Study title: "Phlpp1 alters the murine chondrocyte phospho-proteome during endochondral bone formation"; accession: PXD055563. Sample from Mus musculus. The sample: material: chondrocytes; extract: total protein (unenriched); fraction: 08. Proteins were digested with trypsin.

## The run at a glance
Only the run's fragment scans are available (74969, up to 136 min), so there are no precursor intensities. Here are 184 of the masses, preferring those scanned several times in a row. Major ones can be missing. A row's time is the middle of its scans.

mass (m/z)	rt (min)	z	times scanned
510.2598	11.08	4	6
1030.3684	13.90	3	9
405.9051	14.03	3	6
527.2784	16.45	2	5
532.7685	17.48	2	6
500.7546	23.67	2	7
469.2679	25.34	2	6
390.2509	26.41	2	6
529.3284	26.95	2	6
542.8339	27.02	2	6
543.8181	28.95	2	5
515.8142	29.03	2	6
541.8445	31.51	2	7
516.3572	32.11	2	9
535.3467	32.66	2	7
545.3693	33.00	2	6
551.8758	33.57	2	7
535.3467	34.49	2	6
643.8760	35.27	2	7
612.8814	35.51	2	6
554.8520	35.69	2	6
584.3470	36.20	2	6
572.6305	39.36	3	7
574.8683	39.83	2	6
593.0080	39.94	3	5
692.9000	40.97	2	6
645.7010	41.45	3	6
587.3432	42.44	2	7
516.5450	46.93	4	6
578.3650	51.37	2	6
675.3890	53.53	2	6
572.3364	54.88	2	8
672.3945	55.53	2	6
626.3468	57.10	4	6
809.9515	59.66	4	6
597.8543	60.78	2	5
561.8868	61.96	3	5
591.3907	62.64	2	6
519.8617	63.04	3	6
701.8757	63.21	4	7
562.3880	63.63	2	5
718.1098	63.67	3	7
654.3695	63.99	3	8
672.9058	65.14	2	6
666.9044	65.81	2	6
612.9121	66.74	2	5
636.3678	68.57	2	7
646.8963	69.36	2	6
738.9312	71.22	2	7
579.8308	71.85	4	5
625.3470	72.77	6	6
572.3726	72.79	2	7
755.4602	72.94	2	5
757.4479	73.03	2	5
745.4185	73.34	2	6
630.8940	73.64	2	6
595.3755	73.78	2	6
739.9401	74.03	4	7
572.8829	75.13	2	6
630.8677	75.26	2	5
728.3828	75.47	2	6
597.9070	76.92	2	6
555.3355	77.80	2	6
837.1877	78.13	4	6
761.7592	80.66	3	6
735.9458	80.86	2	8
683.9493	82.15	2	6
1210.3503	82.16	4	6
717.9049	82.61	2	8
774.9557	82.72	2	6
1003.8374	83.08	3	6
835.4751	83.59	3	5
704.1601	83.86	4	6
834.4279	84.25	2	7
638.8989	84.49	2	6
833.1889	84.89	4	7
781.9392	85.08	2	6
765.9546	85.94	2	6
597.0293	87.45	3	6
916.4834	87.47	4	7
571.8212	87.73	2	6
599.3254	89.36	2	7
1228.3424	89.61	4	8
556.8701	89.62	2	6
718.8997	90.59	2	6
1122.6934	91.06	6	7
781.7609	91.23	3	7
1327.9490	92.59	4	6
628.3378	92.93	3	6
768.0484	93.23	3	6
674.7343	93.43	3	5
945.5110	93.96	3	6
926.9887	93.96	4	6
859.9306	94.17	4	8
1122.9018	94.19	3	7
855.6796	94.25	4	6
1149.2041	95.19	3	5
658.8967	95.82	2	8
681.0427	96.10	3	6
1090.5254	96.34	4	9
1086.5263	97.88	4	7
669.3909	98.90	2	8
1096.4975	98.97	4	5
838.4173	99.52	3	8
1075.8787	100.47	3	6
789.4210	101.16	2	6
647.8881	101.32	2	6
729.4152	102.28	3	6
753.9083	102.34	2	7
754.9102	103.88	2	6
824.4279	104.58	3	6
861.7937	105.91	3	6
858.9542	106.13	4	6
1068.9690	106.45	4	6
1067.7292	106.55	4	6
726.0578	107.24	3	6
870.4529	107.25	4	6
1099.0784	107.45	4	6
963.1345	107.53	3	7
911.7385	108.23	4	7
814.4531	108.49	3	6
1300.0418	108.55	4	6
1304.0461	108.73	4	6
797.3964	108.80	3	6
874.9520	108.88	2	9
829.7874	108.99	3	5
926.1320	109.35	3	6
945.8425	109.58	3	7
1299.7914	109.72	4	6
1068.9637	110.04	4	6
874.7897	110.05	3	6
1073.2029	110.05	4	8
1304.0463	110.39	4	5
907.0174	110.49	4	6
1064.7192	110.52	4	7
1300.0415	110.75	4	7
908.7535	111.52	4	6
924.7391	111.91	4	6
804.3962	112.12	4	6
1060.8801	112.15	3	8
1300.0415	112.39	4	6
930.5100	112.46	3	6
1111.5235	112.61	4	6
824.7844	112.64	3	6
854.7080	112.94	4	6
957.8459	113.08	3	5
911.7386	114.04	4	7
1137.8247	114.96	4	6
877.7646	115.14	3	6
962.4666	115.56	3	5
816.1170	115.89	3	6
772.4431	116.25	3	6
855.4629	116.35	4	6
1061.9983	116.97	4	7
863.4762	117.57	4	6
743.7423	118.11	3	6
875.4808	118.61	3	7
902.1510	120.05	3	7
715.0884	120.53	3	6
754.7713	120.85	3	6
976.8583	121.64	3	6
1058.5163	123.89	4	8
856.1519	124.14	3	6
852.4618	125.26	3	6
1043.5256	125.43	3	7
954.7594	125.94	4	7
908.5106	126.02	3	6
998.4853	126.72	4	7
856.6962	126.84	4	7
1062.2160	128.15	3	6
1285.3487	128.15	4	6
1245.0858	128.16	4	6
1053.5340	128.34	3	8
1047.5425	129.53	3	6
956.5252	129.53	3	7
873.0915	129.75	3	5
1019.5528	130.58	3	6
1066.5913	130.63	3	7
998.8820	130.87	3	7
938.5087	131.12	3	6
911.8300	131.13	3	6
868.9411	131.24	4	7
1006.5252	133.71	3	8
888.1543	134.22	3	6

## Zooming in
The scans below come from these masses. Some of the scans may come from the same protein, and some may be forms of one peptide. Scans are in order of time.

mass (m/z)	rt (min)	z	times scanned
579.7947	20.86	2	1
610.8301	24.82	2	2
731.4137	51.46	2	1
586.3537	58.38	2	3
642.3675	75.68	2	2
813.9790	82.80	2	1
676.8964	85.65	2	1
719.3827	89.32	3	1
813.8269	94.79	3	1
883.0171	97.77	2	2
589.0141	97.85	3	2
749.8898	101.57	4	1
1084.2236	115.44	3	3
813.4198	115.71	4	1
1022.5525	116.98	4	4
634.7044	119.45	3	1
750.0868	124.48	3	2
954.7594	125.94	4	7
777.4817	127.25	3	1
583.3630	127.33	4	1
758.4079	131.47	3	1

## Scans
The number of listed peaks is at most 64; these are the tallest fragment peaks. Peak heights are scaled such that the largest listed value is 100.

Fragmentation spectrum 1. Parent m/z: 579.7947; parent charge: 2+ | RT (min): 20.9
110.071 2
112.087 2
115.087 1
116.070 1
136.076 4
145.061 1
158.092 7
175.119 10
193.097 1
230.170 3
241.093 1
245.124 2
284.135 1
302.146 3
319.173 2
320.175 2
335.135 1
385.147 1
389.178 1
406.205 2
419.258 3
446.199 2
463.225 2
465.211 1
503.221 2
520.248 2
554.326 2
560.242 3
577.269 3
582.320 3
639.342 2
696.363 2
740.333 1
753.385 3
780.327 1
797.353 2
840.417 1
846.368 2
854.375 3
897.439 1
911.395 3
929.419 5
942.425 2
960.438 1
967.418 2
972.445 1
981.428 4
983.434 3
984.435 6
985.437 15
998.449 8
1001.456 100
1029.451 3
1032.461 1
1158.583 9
Sequences that fit: {"(+304.21)-GGYGGGSGSR": 0.99}
From: Keratin, type I cytoskeletal 9 (KRT9, P35527, Homo sapiens) (or a close relative), a common contaminant
Peak labels:
175.119  y1
319.173  y3
406.205  y4
463.225  y5
520.248  y6
577.269  y7
740.333  y8
797.353  y9
419.258  b2
582.320  b3
639.342  b4
696.363  b5
753.385  b6
840.417  b7
897.439  b8
158.092  y1-NH3
245.124  y2-NH3
302.146  y3-NH3
389.178  y4-NH3
446.199  y5-NH3
503.221  y6-NH3
560.242  y7-NH3
780.327  y9-NH3
554.326  a3
1158.583  precursor
335.135  GYGG internal
112.087  imm. R-NH3
136.076  imm. Y

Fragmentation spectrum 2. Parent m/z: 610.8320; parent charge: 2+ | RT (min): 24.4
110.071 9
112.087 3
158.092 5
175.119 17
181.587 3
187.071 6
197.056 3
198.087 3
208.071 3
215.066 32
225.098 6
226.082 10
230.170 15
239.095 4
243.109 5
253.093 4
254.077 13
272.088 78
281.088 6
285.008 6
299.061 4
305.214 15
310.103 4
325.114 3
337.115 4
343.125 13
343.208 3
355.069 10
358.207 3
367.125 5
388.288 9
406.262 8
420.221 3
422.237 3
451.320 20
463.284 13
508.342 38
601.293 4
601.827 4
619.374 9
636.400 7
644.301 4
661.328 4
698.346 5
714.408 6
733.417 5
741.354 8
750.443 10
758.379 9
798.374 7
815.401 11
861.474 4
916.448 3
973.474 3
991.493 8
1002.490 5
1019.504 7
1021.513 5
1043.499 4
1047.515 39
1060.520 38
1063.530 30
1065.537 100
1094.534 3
Sequences that fit: {"(+304.21)-TGPPGSTGSR": 0.90}
From: Collagen alpha-1(XII) chain (Col12a1, Q60847)
Peak labels:
175.119  y1
420.221  y4
661.328  y7
758.379  y8
815.401  y9
406.262  b1
463.284  b2
714.408  b5
158.092  y1-NH3
644.301  y7-NH3
741.354  y8-NH3
798.374  y9-NH3
601.827  precursor-H2O(2+)
112.087  imm. R-NH3
305.214  whole tag

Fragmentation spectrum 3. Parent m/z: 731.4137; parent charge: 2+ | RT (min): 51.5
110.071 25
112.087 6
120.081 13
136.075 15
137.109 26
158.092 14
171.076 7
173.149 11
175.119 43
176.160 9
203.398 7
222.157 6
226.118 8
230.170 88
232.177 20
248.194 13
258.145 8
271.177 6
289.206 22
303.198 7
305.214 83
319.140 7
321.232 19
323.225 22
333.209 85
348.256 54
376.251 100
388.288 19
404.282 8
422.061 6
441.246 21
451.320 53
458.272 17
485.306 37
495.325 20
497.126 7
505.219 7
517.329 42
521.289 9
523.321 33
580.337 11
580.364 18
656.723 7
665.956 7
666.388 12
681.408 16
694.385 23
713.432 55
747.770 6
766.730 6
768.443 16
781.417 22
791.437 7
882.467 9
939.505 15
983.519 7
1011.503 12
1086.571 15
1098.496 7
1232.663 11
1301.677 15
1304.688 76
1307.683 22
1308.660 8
Sequences that fit: {"(+304.21)-AFGNSTEK(+304.21)": 0.99}
From: Ubiquitin carboxyl-terminal hydrolase 16 (Usp16, Q99LG0)
Peak labels:
451.320  y1
580.364  y2
681.408  y3
768.443  y4
939.505  y6
1086.571  y7
376.251  b1
523.321  b2
580.337  b3
694.385  b4
781.417  b5
882.467  b6
1011.503  b7
348.256  a1
495.325  a2
666.388  a4
319.140  FGN internal
120.081  imm. F
305.214  whole tag

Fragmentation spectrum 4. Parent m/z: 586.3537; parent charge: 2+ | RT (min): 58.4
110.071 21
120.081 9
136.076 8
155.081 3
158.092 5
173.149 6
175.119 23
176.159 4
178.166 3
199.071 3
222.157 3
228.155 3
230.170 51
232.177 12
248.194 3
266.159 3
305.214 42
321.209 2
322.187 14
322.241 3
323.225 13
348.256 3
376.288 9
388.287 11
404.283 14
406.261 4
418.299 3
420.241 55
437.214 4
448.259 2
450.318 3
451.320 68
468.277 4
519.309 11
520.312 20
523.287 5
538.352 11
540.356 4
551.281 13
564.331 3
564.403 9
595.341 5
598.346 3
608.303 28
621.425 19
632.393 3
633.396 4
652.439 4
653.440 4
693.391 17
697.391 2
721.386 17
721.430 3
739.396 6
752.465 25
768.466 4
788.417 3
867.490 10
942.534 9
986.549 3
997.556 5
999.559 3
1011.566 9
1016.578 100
Sequences that fit: none found

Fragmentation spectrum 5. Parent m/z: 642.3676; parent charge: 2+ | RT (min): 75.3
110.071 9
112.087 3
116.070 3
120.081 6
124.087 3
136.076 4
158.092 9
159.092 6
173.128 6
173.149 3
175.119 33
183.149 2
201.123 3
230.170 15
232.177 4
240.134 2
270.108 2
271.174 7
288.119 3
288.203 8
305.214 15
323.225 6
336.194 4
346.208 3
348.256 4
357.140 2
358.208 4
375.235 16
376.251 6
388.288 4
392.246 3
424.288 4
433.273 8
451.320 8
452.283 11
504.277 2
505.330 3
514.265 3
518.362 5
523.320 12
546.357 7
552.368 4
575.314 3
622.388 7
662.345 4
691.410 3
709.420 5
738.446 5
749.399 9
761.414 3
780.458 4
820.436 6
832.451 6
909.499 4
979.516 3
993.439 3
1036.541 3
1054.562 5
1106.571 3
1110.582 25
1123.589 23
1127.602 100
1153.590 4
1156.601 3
Sequences that fit: {"(+304.21)-FAVSAESLR": 0.99}
From: Cytoplasmic dynein 1 light intermediate chain 2 (Dync1li2, Q6PDL0)
Peak labels:
175.119  y1
288.203  y2
375.235  y3
504.277  y4
575.314  y5
662.345  y6
761.414  y7
832.451  y8
452.283  b1
523.320  b2
622.388  b3
709.420  b4
780.458  b5
909.499  b6
158.092  y1-NH3
271.174  y2-NH3
358.208  y3-NH3
691.410  b4-H2O
424.288  a1
270.108  SAE-H2O internal
288.119  SAE internal
112.087  imm. R-NH3
120.081  imm. F
305.214  whole tag

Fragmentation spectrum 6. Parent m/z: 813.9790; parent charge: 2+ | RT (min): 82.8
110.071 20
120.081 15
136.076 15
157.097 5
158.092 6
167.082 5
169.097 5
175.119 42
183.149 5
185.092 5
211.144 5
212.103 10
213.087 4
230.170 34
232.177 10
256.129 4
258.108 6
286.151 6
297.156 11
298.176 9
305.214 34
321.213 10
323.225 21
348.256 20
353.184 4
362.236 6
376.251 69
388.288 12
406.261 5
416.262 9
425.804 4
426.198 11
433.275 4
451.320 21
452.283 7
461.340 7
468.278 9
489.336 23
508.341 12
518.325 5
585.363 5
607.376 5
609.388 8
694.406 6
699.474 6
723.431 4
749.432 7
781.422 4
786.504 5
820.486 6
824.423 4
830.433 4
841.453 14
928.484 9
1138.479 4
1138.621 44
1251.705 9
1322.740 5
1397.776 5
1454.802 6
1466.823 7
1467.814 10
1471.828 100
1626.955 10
Sequences that fit: {"(+304.21)-ALPLSPAQELQR": 0.99}
From: Ras and Rab interactor 1 (Rin1, Q921Q7)
Peak labels:
175.119  y1
416.262  y3
841.453  y7
928.484  y8
1138.621  y10
1251.705  y11
376.251  b1
489.336  b2
699.474  b4
786.504  b5
158.092  y1-NH3
286.151  y2-NH3
824.423  y7-NH3
348.256  a1
461.340  a2
1626.955  precursor
256.129  SPA internal
297.156  PAQ internal
298.176  PLS internal
426.198  PAQE internal
305.214  whole tag

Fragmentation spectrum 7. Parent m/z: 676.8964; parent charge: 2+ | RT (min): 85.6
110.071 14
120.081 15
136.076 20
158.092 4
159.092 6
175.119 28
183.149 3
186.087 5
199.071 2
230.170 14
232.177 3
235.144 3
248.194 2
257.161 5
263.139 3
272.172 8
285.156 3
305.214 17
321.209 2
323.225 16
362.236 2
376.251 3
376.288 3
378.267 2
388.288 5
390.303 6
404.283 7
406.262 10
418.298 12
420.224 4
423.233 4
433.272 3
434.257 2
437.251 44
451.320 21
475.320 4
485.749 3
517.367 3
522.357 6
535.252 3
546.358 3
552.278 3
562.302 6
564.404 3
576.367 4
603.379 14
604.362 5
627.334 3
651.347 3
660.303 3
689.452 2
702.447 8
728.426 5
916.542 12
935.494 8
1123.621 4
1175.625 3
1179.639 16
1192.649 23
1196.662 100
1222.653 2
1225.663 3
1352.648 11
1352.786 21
Sequences that fit: {"(+304.21)-LGQVVDYVR": 0.99}
From: Ubiquitin carboxyl-terminal hydrolase 16 (Usp16, Q99LG0)
Peak labels:
175.119  y1
437.251  y3
552.278  y4
651.347  y5
935.494  y8
418.298  b1
475.320  b2
603.379  b3
702.447  b4
916.542  b6
158.092  y1-NH3
257.161  y2-NH3
420.224  y3-NH3
535.252  y4-NH3
390.303  a1
1352.786  precursor
285.156  GQV internal
136.076  imm. Y
305.214  whole tag

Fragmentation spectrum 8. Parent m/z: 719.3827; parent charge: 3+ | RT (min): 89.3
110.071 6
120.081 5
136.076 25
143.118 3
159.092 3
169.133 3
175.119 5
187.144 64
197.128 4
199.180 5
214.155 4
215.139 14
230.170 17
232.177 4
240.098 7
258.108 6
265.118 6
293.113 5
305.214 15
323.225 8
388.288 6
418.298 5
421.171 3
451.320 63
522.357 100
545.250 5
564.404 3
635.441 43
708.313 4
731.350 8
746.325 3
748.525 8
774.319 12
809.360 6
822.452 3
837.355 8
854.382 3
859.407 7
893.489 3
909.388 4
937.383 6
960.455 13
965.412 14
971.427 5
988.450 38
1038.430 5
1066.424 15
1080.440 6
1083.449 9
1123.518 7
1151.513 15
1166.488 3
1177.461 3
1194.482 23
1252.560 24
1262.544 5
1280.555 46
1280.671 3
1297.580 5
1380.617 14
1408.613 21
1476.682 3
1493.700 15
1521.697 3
Sequences that fit: {"TLNDMRQEYEQLIAK(+304.21)": 0.99}
From: Keratin, type I cytoskeletal 9 (KRT9, P35527, Homo sapiens) (or a close relative), a common contaminant
Peak labels:
451.320  y1
522.357  y2
635.441  y3
748.525  y4
215.139  b2
731.350  b6
859.407  b7
988.450  b8
1151.513  b9
1280.555  b10
1408.613  b11
1521.697  b12
197.128  b2-H2O
971.427  b8-NH3
1262.544  b10-H2O
187.144  a2
960.455  a8
1123.518  a9
1252.560  a10
1380.617  a11
1493.700  a12
240.098  QE-H2O internal
258.108  QE internal
265.118  EY-CO internal
293.113  EY internal
421.171  QEY internal
545.250  MRQE internal
136.076  imm. Y
305.214  whole tag

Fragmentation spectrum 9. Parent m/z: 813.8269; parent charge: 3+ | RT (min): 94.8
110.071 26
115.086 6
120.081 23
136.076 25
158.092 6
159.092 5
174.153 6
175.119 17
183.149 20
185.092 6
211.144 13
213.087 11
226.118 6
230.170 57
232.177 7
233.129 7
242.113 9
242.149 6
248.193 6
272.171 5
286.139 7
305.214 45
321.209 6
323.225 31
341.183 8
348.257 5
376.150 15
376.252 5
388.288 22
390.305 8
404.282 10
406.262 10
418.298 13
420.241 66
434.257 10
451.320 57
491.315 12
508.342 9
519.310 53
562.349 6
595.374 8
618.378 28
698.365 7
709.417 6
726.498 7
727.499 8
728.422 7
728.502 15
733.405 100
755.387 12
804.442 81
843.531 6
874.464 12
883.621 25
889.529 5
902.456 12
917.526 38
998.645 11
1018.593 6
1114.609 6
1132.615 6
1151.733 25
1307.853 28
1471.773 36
Sequences that fit: {"(+304.21)-DVVDALQSPLVDK(+304.21)K(+304.21)": 0.99}
From: Acyl-coenzyme A thioesterase 1 (Acot1, O55137)
Peak labels:
451.320  y1
883.621  y2
998.645  y3
1307.853  y6
420.241  b1
519.310  b2
618.378  b3
733.405  b4
804.442  b5
917.526  b6
1132.615  b8
1114.609  b8-H2O
491.315  a2
889.529  a6
183.149  PL-CO internal
185.092  SP internal
211.144  PL internal
242.149  LQ internal
286.139  VDA internal
305.214  whole tag

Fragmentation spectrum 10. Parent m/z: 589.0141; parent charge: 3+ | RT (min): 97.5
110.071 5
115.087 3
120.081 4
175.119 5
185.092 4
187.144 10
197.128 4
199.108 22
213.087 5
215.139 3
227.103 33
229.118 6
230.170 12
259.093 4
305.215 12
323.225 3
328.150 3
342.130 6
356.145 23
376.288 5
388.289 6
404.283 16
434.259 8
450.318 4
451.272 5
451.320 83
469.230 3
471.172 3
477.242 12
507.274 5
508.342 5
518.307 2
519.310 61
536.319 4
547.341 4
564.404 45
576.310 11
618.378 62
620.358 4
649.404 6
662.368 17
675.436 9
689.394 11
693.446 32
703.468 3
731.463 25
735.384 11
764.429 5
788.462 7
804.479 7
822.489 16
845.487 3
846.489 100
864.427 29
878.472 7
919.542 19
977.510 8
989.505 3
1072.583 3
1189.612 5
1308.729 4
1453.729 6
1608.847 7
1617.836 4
Sequences that fit: {"(+304.21)-VDVLDPEELK(+304.21)": 0.99}
From: Protein PBDC1 (Pbdc1, Q9D0B6)
Peak labels:
451.320  y1
564.404  y2
693.446  y3
822.489  y4
919.542  y5
404.283  b1
519.310  b2
618.378  b3
731.463  b4
846.489  b5
1072.583  b7
675.436  y3-H2O
804.479  y4-H2O
451.272  y5-H2O(2+)
376.288  a1
703.468  a4
185.092  DP-CO internal
199.108  PE-CO internal
213.087  DP internal
227.103  PE internal
229.118  LD internal
259.093  EE internal
342.130  DPE internal
356.145  PEE internal
469.230  PEEL internal
471.172  DPEE internal
305.215  whole tag

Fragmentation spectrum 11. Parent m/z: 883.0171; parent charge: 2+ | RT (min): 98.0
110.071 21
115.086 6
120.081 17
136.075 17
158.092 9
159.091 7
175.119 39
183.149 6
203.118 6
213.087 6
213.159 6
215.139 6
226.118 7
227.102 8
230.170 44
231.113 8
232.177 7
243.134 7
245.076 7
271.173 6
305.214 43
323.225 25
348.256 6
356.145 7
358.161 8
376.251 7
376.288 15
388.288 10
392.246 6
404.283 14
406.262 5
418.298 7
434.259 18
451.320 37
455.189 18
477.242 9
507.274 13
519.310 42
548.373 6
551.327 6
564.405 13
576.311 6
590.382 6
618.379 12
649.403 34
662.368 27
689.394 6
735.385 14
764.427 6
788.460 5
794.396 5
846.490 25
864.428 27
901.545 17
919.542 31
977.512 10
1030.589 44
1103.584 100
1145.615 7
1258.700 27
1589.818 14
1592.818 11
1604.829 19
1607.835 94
Same neutral mass as scan 10, at another charge. Shared peaks include that scan's b1, b2, b3, b5, y1, y2 and y5.
Sequences that fit: {"(+304.21)-VDVLDPEELK(+304.21)": 0.99}
From: Protein PBDC1 (Pbdc1, Q9D0B6)
Peak labels:
451.320  y1
564.405  y2
919.542  y5
404.283  b1
519.310  b2
618.379  b3
846.490  b5
376.288  a1
590.382  a3
305.214  whole tag
Further peaks fit a co-eluting peptide: (+304.21)-SDIDEIVLVGGSTR [z=2] - y1 175.119, y5 477.242, b2 507.274, y6 576.311, y7 689.394, b4 735.385, y8 788.460, b5 864.428, y9 901.545, b6 977.512, y10 1030.589, y11 1145.615, y12 1258.700

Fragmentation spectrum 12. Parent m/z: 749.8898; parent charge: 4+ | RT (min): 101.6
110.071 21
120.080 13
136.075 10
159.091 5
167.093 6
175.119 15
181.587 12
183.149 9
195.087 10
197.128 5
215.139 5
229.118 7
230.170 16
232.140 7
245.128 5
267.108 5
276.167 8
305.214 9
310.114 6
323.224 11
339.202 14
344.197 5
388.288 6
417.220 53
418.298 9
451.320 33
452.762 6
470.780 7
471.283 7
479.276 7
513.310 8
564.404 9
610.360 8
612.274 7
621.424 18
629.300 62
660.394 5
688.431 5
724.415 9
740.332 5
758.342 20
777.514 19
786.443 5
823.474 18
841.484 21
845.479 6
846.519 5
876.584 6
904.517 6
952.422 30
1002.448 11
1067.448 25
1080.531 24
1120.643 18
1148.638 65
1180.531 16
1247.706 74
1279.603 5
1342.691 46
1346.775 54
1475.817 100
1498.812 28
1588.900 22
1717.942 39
Sequences that fit: {"(+304.21)-RDVQTPFVVELEVLDGHEPDGGQR": 0.99}
From: Acyl-coenzyme A thioesterase 1 (Acot1, O55137) (or a close relative)
Peak labels:
175.119  y1
417.220  y4
629.300  y6
758.342  y7
952.422  y9
1067.448  y10
1180.531  y11
1279.603  y12
904.517  b5
452.762  b5(2+)
1148.638  b7
1247.706  b8
1346.775  b9
1475.817  b10
1588.900  b11
1717.942  b12
612.274  y6-NH3
740.332  y7-H2O
786.443  b4-NH3
1120.643  a7
167.093  GH-CO internal
195.087  GH internal
229.118  VE internal
245.128  PF internal
267.108  HE internal
310.114  DGH internal
344.197  PFV internal
110.071  imm. H
120.080  imm. F
305.214  whole tag

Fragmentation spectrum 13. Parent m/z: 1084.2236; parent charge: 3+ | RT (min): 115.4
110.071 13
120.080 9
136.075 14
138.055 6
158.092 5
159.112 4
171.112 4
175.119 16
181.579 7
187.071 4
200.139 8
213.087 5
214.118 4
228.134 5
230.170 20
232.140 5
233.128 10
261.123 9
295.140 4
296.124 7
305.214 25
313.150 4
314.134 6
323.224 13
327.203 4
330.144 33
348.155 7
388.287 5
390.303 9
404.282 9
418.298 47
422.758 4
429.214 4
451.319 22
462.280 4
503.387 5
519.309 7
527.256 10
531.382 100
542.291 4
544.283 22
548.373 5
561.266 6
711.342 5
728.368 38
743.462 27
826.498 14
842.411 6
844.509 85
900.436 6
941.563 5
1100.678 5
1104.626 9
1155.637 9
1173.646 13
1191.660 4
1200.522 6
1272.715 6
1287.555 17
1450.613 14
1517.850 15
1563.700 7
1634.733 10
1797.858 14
Sequences that fit: {"(+304.21)-LIPDTPYSVNIVALYSDGEGNPSPSQGR": 0.99}
From: Collagen alpha-1(XII) chain (Col12a1, Q60847)
Peak labels:
175.119  y1
232.140  y2
544.283  y5
728.368  y7
842.411  y8
1200.522  y12
1287.555  y13
1450.613  y14
1563.700  y15
1634.733  y16
418.298  b1
531.382  b2
743.462  b4
844.509  b5
941.563  b6
1104.626  b7
1191.660  b8
1517.850  b11
158.092  y1-NH3
527.256  y5-NH3
711.342  y7-NH3
826.498  b5-H2O
1173.646  b8-H2O
1272.715  b9-H2O
390.303  a1
503.387  a2
171.112  VA internal
187.071  GE internal
200.139  NI-CO internal
213.087  PD internal
214.118  VN internal
228.134  NI internal
233.128  PY-CO internal
261.123  PY internal
295.140  PSQ-H2O internal
296.124  PDT-H2O internal
313.150  PSQ internal
314.134  PDT internal
327.203  VNI internal
330.144  PYS-H2O internal
348.155  PYS internal
561.266  PYSVN internal
136.075  imm. Y
305.214  whole tag

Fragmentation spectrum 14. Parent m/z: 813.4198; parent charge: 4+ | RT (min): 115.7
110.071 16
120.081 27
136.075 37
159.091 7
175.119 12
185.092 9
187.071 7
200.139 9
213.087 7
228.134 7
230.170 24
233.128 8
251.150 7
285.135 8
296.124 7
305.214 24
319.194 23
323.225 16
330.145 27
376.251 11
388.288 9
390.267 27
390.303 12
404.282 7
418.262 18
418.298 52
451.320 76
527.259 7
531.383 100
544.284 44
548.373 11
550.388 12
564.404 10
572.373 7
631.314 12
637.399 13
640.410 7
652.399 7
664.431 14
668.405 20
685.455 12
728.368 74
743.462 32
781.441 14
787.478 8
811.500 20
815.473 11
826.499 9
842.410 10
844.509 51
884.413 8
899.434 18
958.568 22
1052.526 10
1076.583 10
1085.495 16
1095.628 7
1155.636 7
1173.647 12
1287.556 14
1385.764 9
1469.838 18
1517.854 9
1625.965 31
The same neutral mass as scan 13, at another charge and at about the same time. The peaks in common include scan 13's b4, b5, b11, y1, y5, y7, y8 and y13.
Sequences that fit: {"(+304.21)-LIPDTPYSVNIVALYSDGEGNPSPSQGR": 0.90}
From: Collagen alpha-1(XII) chain (Col12a1, Q60847)
Peak labels:
175.119  y1
544.284  y5
631.314  y6
728.368  y7
842.410  y8
899.434  y9
1085.495  y11
1287.556  y13
418.298  b1
531.383  b2
743.462  b4
844.509  b5
1517.854  b11
527.259  y5-NH3
826.499  b5-H2O
1173.647  b8-H2O
390.303  a1
185.092  PS internal
187.071  GE internal
200.139  NI-CO internal
213.087  PD internal
228.134  NI internal
136.075  imm. Y
305.214  whole tag

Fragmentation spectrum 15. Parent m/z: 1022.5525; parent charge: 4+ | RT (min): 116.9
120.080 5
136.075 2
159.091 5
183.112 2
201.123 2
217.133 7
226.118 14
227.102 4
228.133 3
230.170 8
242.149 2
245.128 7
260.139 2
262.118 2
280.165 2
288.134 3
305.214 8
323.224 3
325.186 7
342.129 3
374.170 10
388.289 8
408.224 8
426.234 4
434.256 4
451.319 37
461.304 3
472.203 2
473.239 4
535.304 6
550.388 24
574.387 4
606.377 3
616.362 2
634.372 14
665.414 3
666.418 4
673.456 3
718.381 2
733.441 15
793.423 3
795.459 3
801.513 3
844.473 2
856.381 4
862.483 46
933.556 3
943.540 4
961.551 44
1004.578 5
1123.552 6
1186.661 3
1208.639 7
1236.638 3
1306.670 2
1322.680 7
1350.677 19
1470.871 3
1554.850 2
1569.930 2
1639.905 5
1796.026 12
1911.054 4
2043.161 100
Sequences that fit: {"LTRPGSSYFNLNPFEVLQIDPEVTDEEIK(+304.21)K(+304.21)": 0.90}
From: DnaJ homolog subfamily C member 8 (Dnajc8, Q6NZB0)
Peak labels:
451.319  y1
1470.871  y7
1569.930  y8
1796.026  y10
1911.054  y11
1123.552  b10
1236.638  b11
1350.677  b12
1208.639  a11
1322.680  a12
120.080  imm. F
136.075  imm. Y
305.214  whole tag

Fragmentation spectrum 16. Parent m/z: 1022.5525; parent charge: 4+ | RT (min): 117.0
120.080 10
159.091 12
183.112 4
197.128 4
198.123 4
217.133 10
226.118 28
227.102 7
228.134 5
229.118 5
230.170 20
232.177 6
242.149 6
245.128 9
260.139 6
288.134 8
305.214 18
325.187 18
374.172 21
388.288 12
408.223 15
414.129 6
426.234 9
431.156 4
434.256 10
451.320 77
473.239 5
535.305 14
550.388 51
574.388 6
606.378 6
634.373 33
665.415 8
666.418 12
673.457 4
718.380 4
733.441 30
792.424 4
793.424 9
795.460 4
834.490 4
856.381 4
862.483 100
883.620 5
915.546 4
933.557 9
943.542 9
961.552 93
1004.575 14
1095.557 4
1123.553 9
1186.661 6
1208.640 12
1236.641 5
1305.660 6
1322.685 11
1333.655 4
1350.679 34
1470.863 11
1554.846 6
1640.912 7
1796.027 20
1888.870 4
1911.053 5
The same precursor as scan 15 and at about the same time. The peaks in common include that scan's b10, b11, b12, y1, y7, y10 and y11.
Sequences that fit: {"LTRPGSSYFNLNPFEVLQIDPEVTDEEIK(+304.21)K(+304.21)": 0.90}
From: DnaJ homolog subfamily C member 8 (Dnajc8, Q6NZB0)
Peak labels:
451.320  y1
883.620  y2
1470.863  y7
1796.027  y10
1911.053  y11
1123.553  b10
1236.641  b11
1350.679  b12
197.128  b2-H2O
1333.655  b12-NH3
1095.557  a10
1208.640  a11
1322.685  a12
325.187  LNP internal
374.172  PFE internal
473.239  PFEV internal
120.080  imm. F
305.214  whole tag

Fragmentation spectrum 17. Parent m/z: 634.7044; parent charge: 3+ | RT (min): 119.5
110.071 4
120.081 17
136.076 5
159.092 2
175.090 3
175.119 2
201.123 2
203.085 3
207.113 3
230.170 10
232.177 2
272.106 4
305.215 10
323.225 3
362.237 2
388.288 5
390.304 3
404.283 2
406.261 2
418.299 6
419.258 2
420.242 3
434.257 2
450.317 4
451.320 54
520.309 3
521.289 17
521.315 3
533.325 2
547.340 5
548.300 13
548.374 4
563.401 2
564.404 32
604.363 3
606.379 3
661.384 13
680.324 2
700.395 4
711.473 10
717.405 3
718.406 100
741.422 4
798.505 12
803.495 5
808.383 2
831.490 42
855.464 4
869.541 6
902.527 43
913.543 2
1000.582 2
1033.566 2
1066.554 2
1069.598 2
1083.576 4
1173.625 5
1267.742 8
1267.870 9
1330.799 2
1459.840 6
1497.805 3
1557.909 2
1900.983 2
Sequences that fit: {"(+304.21)-GGELGLAMASFLK(+304.21)": 0.99}
From: Acyl-coenzyme A thioesterase 1 (Acot1, O55137) (or a close relative)
Peak labels:
451.320  y1
564.404  y2
711.473  y3
798.505  y4
869.541  y5
1000.582  y6
362.237  b1
419.258  b2
548.300  b3
661.384  b4
718.406  b5
831.490  b6
902.527  b7
1033.566  b8
700.395  b5-H2O
1173.625  b10-H2O
520.309  a3
803.495  a6
175.090  AM-CO internal
203.085  AM internal
120.081  imm. F
305.215  whole tag

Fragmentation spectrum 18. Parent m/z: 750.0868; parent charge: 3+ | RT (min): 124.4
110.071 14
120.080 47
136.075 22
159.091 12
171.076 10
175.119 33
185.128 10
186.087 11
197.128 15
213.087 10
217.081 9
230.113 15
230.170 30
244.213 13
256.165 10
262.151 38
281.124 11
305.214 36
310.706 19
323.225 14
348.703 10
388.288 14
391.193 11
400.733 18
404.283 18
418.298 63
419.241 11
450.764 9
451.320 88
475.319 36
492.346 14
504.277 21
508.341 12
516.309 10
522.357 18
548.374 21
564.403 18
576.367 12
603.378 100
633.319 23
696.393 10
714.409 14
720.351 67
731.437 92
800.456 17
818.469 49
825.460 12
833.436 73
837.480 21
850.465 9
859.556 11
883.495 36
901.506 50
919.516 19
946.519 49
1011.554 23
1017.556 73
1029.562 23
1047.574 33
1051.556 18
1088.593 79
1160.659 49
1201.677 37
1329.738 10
Sequences that fit: {"(+304.21)-LGQQSTQLAALISELESR": 0.99}
From: E3 ubiquitin-protein ligase TRIM11 (Trim11, Q99PQ2)
Peak labels:
175.119  y1
262.151  y2
391.193  y3
504.277  y4
633.319  y5
720.351  y6
833.436  y7
946.519  y8
1017.556  y9
1088.593  y10
1201.677  y11
1329.738  y12
418.298  b1
475.319  b2
603.378  b3
731.437  b4
818.469  b5
919.516  b6
1047.574  b7
1160.659  b8
714.409  b4-NH3
800.456  b5-H2O
901.506  b6-H2O
1029.562  b7-H2O
185.128  LA internal
186.087  GQ internal
217.081  SE internal
230.113  TQ internal
256.165  LAA internal
305.214  whole tag

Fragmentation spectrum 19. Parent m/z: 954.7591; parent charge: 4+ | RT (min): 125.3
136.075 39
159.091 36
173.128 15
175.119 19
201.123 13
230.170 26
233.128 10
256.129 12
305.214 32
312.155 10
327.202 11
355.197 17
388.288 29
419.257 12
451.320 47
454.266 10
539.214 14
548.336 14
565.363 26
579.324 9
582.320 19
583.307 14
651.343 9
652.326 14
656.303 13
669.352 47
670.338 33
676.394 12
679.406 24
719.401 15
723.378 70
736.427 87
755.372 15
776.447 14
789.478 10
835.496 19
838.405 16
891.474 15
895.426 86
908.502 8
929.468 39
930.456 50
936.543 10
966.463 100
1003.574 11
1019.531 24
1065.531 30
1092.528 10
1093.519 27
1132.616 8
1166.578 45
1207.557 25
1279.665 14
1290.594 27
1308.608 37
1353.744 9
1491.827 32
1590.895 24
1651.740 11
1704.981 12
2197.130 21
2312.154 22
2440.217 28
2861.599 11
Sequences that fit: {"(+304.21)-NYSPYYN(+0.98)TIDDLK(+304.21)DQIVDLTVGNNK(+304.21)": 0.90}
From: Keratin, type I cytoskeletal 9 (KRT9, P35527, Homo sapiens) (or a close relative), a common contaminant
Peak labels:
451.320  y1
565.363  y2
679.406  y3
736.427  y4
835.496  y5
936.543  y6
419.257  b1
582.320  b2
669.352  b3
929.468  b5
1092.528  b6
1207.557  b7
1308.608  b8
1651.740  b11
2197.130  b13
2312.154  b14
2440.217  b15
548.336  y2-NH3
719.401  y4-NH3
1353.744  y19-H2O(2+)
651.343  b3-H2O
652.326  b3-NH3
1290.594  b8-H2O
539.214  PYYN(+0.98) internal
676.394  K(+304.21)DQ internal
776.447  DDLK(+304.21) internal
789.478  LK(+304.21)DQ internal
136.075  imm. Y
305.214  whole tag

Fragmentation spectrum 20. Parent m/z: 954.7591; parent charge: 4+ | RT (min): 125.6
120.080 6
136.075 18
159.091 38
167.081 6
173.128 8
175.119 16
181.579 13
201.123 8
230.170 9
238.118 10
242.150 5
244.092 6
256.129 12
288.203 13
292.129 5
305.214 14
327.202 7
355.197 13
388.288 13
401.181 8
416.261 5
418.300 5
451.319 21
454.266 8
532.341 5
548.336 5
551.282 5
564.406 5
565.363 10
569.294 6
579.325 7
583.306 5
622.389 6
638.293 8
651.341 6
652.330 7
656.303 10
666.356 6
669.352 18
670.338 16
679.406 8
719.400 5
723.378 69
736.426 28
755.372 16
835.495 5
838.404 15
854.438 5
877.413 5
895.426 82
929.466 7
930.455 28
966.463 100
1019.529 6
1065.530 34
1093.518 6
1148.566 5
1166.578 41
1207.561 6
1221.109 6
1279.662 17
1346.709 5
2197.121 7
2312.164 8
Same precursor as scan 19 and at about the same time. A modification may sit on another residue here, which would move the fragments between the two sites. Recurring here: that scan's b7, b13, b14, y1, y2, y3, y4 and y5.
Sequences that fit: {"(+304.21)-N(+0.98)YSPYYNTIDDLK(+304.21)DQIVDLTVGNNK(+304.21)": 0.98}
From: Keratin, type I cytoskeletal 9 (KRT9, P35527, Homo sapiens) (or a close relative), a common contaminant
Peak labels:
451.319  y1
565.363  y2
679.406  y3
736.426  y4
835.495  y5
583.306  b2
670.338  b3
930.455  b5
1093.518  b6
1207.561  b7
2197.121  b13
2312.164  b14
548.336  y2-NH3
719.400  y4-NH3
652.330  b3-H2O
136.075  imm. Y
305.214  whole tag

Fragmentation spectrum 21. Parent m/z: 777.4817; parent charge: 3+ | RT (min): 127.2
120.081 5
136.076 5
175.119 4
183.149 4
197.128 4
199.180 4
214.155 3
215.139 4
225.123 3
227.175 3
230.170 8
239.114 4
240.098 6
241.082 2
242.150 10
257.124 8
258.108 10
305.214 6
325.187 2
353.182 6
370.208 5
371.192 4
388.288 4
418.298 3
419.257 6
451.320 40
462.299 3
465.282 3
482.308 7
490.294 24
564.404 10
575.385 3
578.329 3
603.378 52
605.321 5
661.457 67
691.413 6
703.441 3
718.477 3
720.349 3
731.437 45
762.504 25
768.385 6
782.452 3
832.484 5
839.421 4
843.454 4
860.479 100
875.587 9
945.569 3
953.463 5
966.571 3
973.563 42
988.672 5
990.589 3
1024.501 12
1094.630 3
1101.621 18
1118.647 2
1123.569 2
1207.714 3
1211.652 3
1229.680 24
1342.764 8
Sequences that fit: {"(+304.21)-NALQELQQIIITPIK(+304.21)": 0.99}
From: Protein Smaug homolog 2 (Samd4b, Q80XS6)
Peak labels:
451.320  y1
564.404  y2
661.457  y3
762.504  y4
875.587  y5
988.672  y6
419.257  b1
490.294  b2
603.378  b3
731.437  b4
860.479  b5
973.563  b6
1101.621  b7
1229.680  b8
1342.764  b9
843.454  b5-NH3
462.299  a2
575.385  a3
703.441  a4
832.484  a5
945.569  a6
197.128  IT-H2O internal
199.180  II-CO internal
214.155  LQ-CO internal
215.139  IT internal
227.175  II internal
240.098  QE-H2O internal
242.150  LQ internal
257.124  QQ internal
258.108  QE internal
353.182  LQE-H2O internal
370.208  LQQ internal
371.192  LQE internal
305.214  whole tag
Further peaks fit a co-eluting peptide: (+304.21)-ANDYANAVLQALSNVPPLR [z=3] - y1 175.119, y4 482.308, b3 605.321, b4 768.385, y7 782.452, b5 839.421, b6 953.463, y9 966.571, b7 1024.501, y10 1094.630, b8 1123.569, y11 1207.714

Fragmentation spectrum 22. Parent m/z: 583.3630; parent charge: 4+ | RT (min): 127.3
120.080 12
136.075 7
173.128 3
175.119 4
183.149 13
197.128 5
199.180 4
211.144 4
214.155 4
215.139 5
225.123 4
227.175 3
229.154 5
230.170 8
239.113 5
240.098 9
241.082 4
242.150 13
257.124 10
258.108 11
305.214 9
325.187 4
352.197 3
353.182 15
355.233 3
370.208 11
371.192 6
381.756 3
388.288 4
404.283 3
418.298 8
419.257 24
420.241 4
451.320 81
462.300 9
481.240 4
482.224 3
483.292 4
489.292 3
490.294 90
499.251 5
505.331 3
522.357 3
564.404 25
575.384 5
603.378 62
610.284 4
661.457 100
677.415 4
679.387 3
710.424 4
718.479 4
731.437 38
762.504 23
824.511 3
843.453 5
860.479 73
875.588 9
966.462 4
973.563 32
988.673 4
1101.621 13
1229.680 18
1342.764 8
The same neutral mass as scan 21, in a different charge state and at about the same time. Shared peaks include scan 21's b8, b9, y1, y2, y3, y4, y5 and y6.
Sequences that fit: {"(+304.21)-NALQELQQIIITPIK(+304.21)": 0.99}
From: Protein Smaug homolog 2 (Samd4b, Q80XS6)
Peak labels:
451.320  y1
564.404  y2
661.457  y3
762.504  y4
381.756  y4(2+)
875.588  y5
988.673  y6
419.257  b1
490.294  b2
603.378  b3
731.437  b4
860.479  b5
973.563  b6
1101.621  b7
1229.680  b8
1342.764  b9
843.453  b5-NH3
462.300  a2
575.384  a3
183.149  PI-CO internal
197.128  IT-H2O internal
199.180  II-CO internal
211.144  PI internal
214.155  LQ-CO internal
215.139  IT internal
227.175  II internal
240.098  QE-H2O internal
242.150  LQ internal
257.124  QQ internal
258.108  QE internal
353.182  LQE-H2O internal
355.233  QII internal
370.208  LQQ internal
371.192  LQE internal
483.292  LQQI internal
499.251  QELQ internal
305.214  whole tag

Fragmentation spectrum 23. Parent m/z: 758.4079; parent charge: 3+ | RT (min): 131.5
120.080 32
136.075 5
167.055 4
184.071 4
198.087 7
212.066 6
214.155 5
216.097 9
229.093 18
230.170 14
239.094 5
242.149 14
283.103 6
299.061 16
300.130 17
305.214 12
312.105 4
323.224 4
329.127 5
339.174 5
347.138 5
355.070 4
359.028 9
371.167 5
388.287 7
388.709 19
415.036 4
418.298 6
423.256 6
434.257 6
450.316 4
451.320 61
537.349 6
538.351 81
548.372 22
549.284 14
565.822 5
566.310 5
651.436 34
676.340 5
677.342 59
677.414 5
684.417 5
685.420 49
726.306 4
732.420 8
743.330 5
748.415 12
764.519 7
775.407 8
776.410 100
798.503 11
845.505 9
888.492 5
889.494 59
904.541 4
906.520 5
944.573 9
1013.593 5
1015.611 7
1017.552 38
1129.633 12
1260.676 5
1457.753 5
Sequences that fit: {"NNAASEGVLASFFNSLLSK(+304.21)": 0.90}
From: Cytoplasmic dynein 1 light intermediate chain 2 (Dync1li2, Q6PDL0)
Peak labels:
451.320  y1
538.351  y2
651.436  y3
764.519  y4
229.093  b2
300.130  b3
371.167  b4
743.330  b8
212.066  b2-NH3
283.103  b3-NH3
726.306  b8-NH3
120.080  imm. F
305.214  whole tag

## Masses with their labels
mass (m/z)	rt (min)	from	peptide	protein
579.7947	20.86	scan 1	(+304.21)-GGYGGGSGSR	KRT9 of Homo sapiens (or a close relative), a contaminant
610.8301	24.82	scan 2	(+304.21)-TGPPGSTGSR	Col12a1
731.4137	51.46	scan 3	(+304.21)-AFGNSTEK(+304.21)	Usp16
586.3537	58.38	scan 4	no label	-
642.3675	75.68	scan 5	(+304.21)-FAVSAESLR	Dync1li2
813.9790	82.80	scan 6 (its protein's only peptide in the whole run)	(+304.21)-ALPLSPAQELQR	Rin1 (rests on one peptide)
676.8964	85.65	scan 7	(+304.21)-LGQVVDYVR	Usp16
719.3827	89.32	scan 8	TLNDMRQEYEQLIAK(+304.21)	KRT9 of Homo sapiens (or a close relative), a contaminant
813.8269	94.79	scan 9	(+304.21)-DVVDALQSPLVDK(+304.21)K(+304.21)	Acot1
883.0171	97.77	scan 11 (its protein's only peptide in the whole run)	(+304.21)-VDVLDPEELK(+304.21)	Pbdc1 (rests on one peptide)
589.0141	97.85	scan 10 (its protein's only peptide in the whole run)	(+304.21)-VDVLDPEELK(+304.21)	Pbdc1 (rests on one peptide)
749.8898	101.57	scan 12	(+304.21)-RDVQTPFVVELEVLDGHEPDGGQR	Acot1 (or a close relative)
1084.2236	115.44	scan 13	(+304.21)-LIPDTPYSVNIVALYSDGEGNPSPSQGR	Col12a1
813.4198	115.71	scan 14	(+304.21)-LIPDTPYSVNIVALYSDGEGNPSPSQGR	Col12a1
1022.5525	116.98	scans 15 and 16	LTRPGSSYFNLNPFEVLQIDPEVTDEEIK(+304.21)K(+304.21)	Dnajc8
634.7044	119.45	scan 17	(+304.21)-GGELGLAMASFLK(+304.21)	Acot1 (or a close relative)
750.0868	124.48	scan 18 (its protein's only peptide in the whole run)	(+304.21)-LGQQSTQLAALISELESR	Trim11 (rests on one peptide)
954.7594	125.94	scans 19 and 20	(+304.21)-N(+0.98)YSPYYNTIDDLK(+304.21)DQIVDLTVGNNK(+304.21)	KRT9 of Homo sapiens (or a close relative), a contaminant
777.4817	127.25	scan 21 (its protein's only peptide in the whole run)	(+304.21)-NALQELQQIIITPIK(+304.21)	Samd4b (rests on one peptide)
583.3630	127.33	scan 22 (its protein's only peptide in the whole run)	(+304.21)-NALQELQQIIITPIK(+304.21)	Samd4b (rests on one peptide)
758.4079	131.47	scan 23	NNAASEGVLASFFNSLLSK(+304.21)	Dync1li2

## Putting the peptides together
- Scans 1, 8, 19 and 20: 3 peptides of Keratin, type I cytoskeletal 9 (KRT9, P35527, Homo sapiens), a common contaminant. These scans cover residues 200-224, 322-336 and 504-513 of its 623 residues.
- Scans 2, 13 and 14: 2 peptides of Collagen alpha-1(XII) chain (Col12a1, Q60847). These scans cover residues 1996-2023 and 3013-3022 of its 3120 residues.
- Scans 3 and 7: 2 peptides of Ubiquitin carboxyl-terminal hydrolase 16 (Usp16, Q99LG0). These scans cover residues 130-138 and 325-332 of its 825 residues.
- Scans 5 and 23: 2 peptides of Cytoplasmic dynein 1 light intermediate chain 2 (Dync1li2, Q6PDL0). These scans cover residues 121-129 and 421-439 of its 492 residues.
- Scans 9, 12 and 17: 3 peptides of Acyl-coenzyme A thioesterase 1 (Acot1, O55137). These scans cover residues 96-119, 234-246 and 291-304 of its 419 residues. 2 of the peptides could also come from a close relative.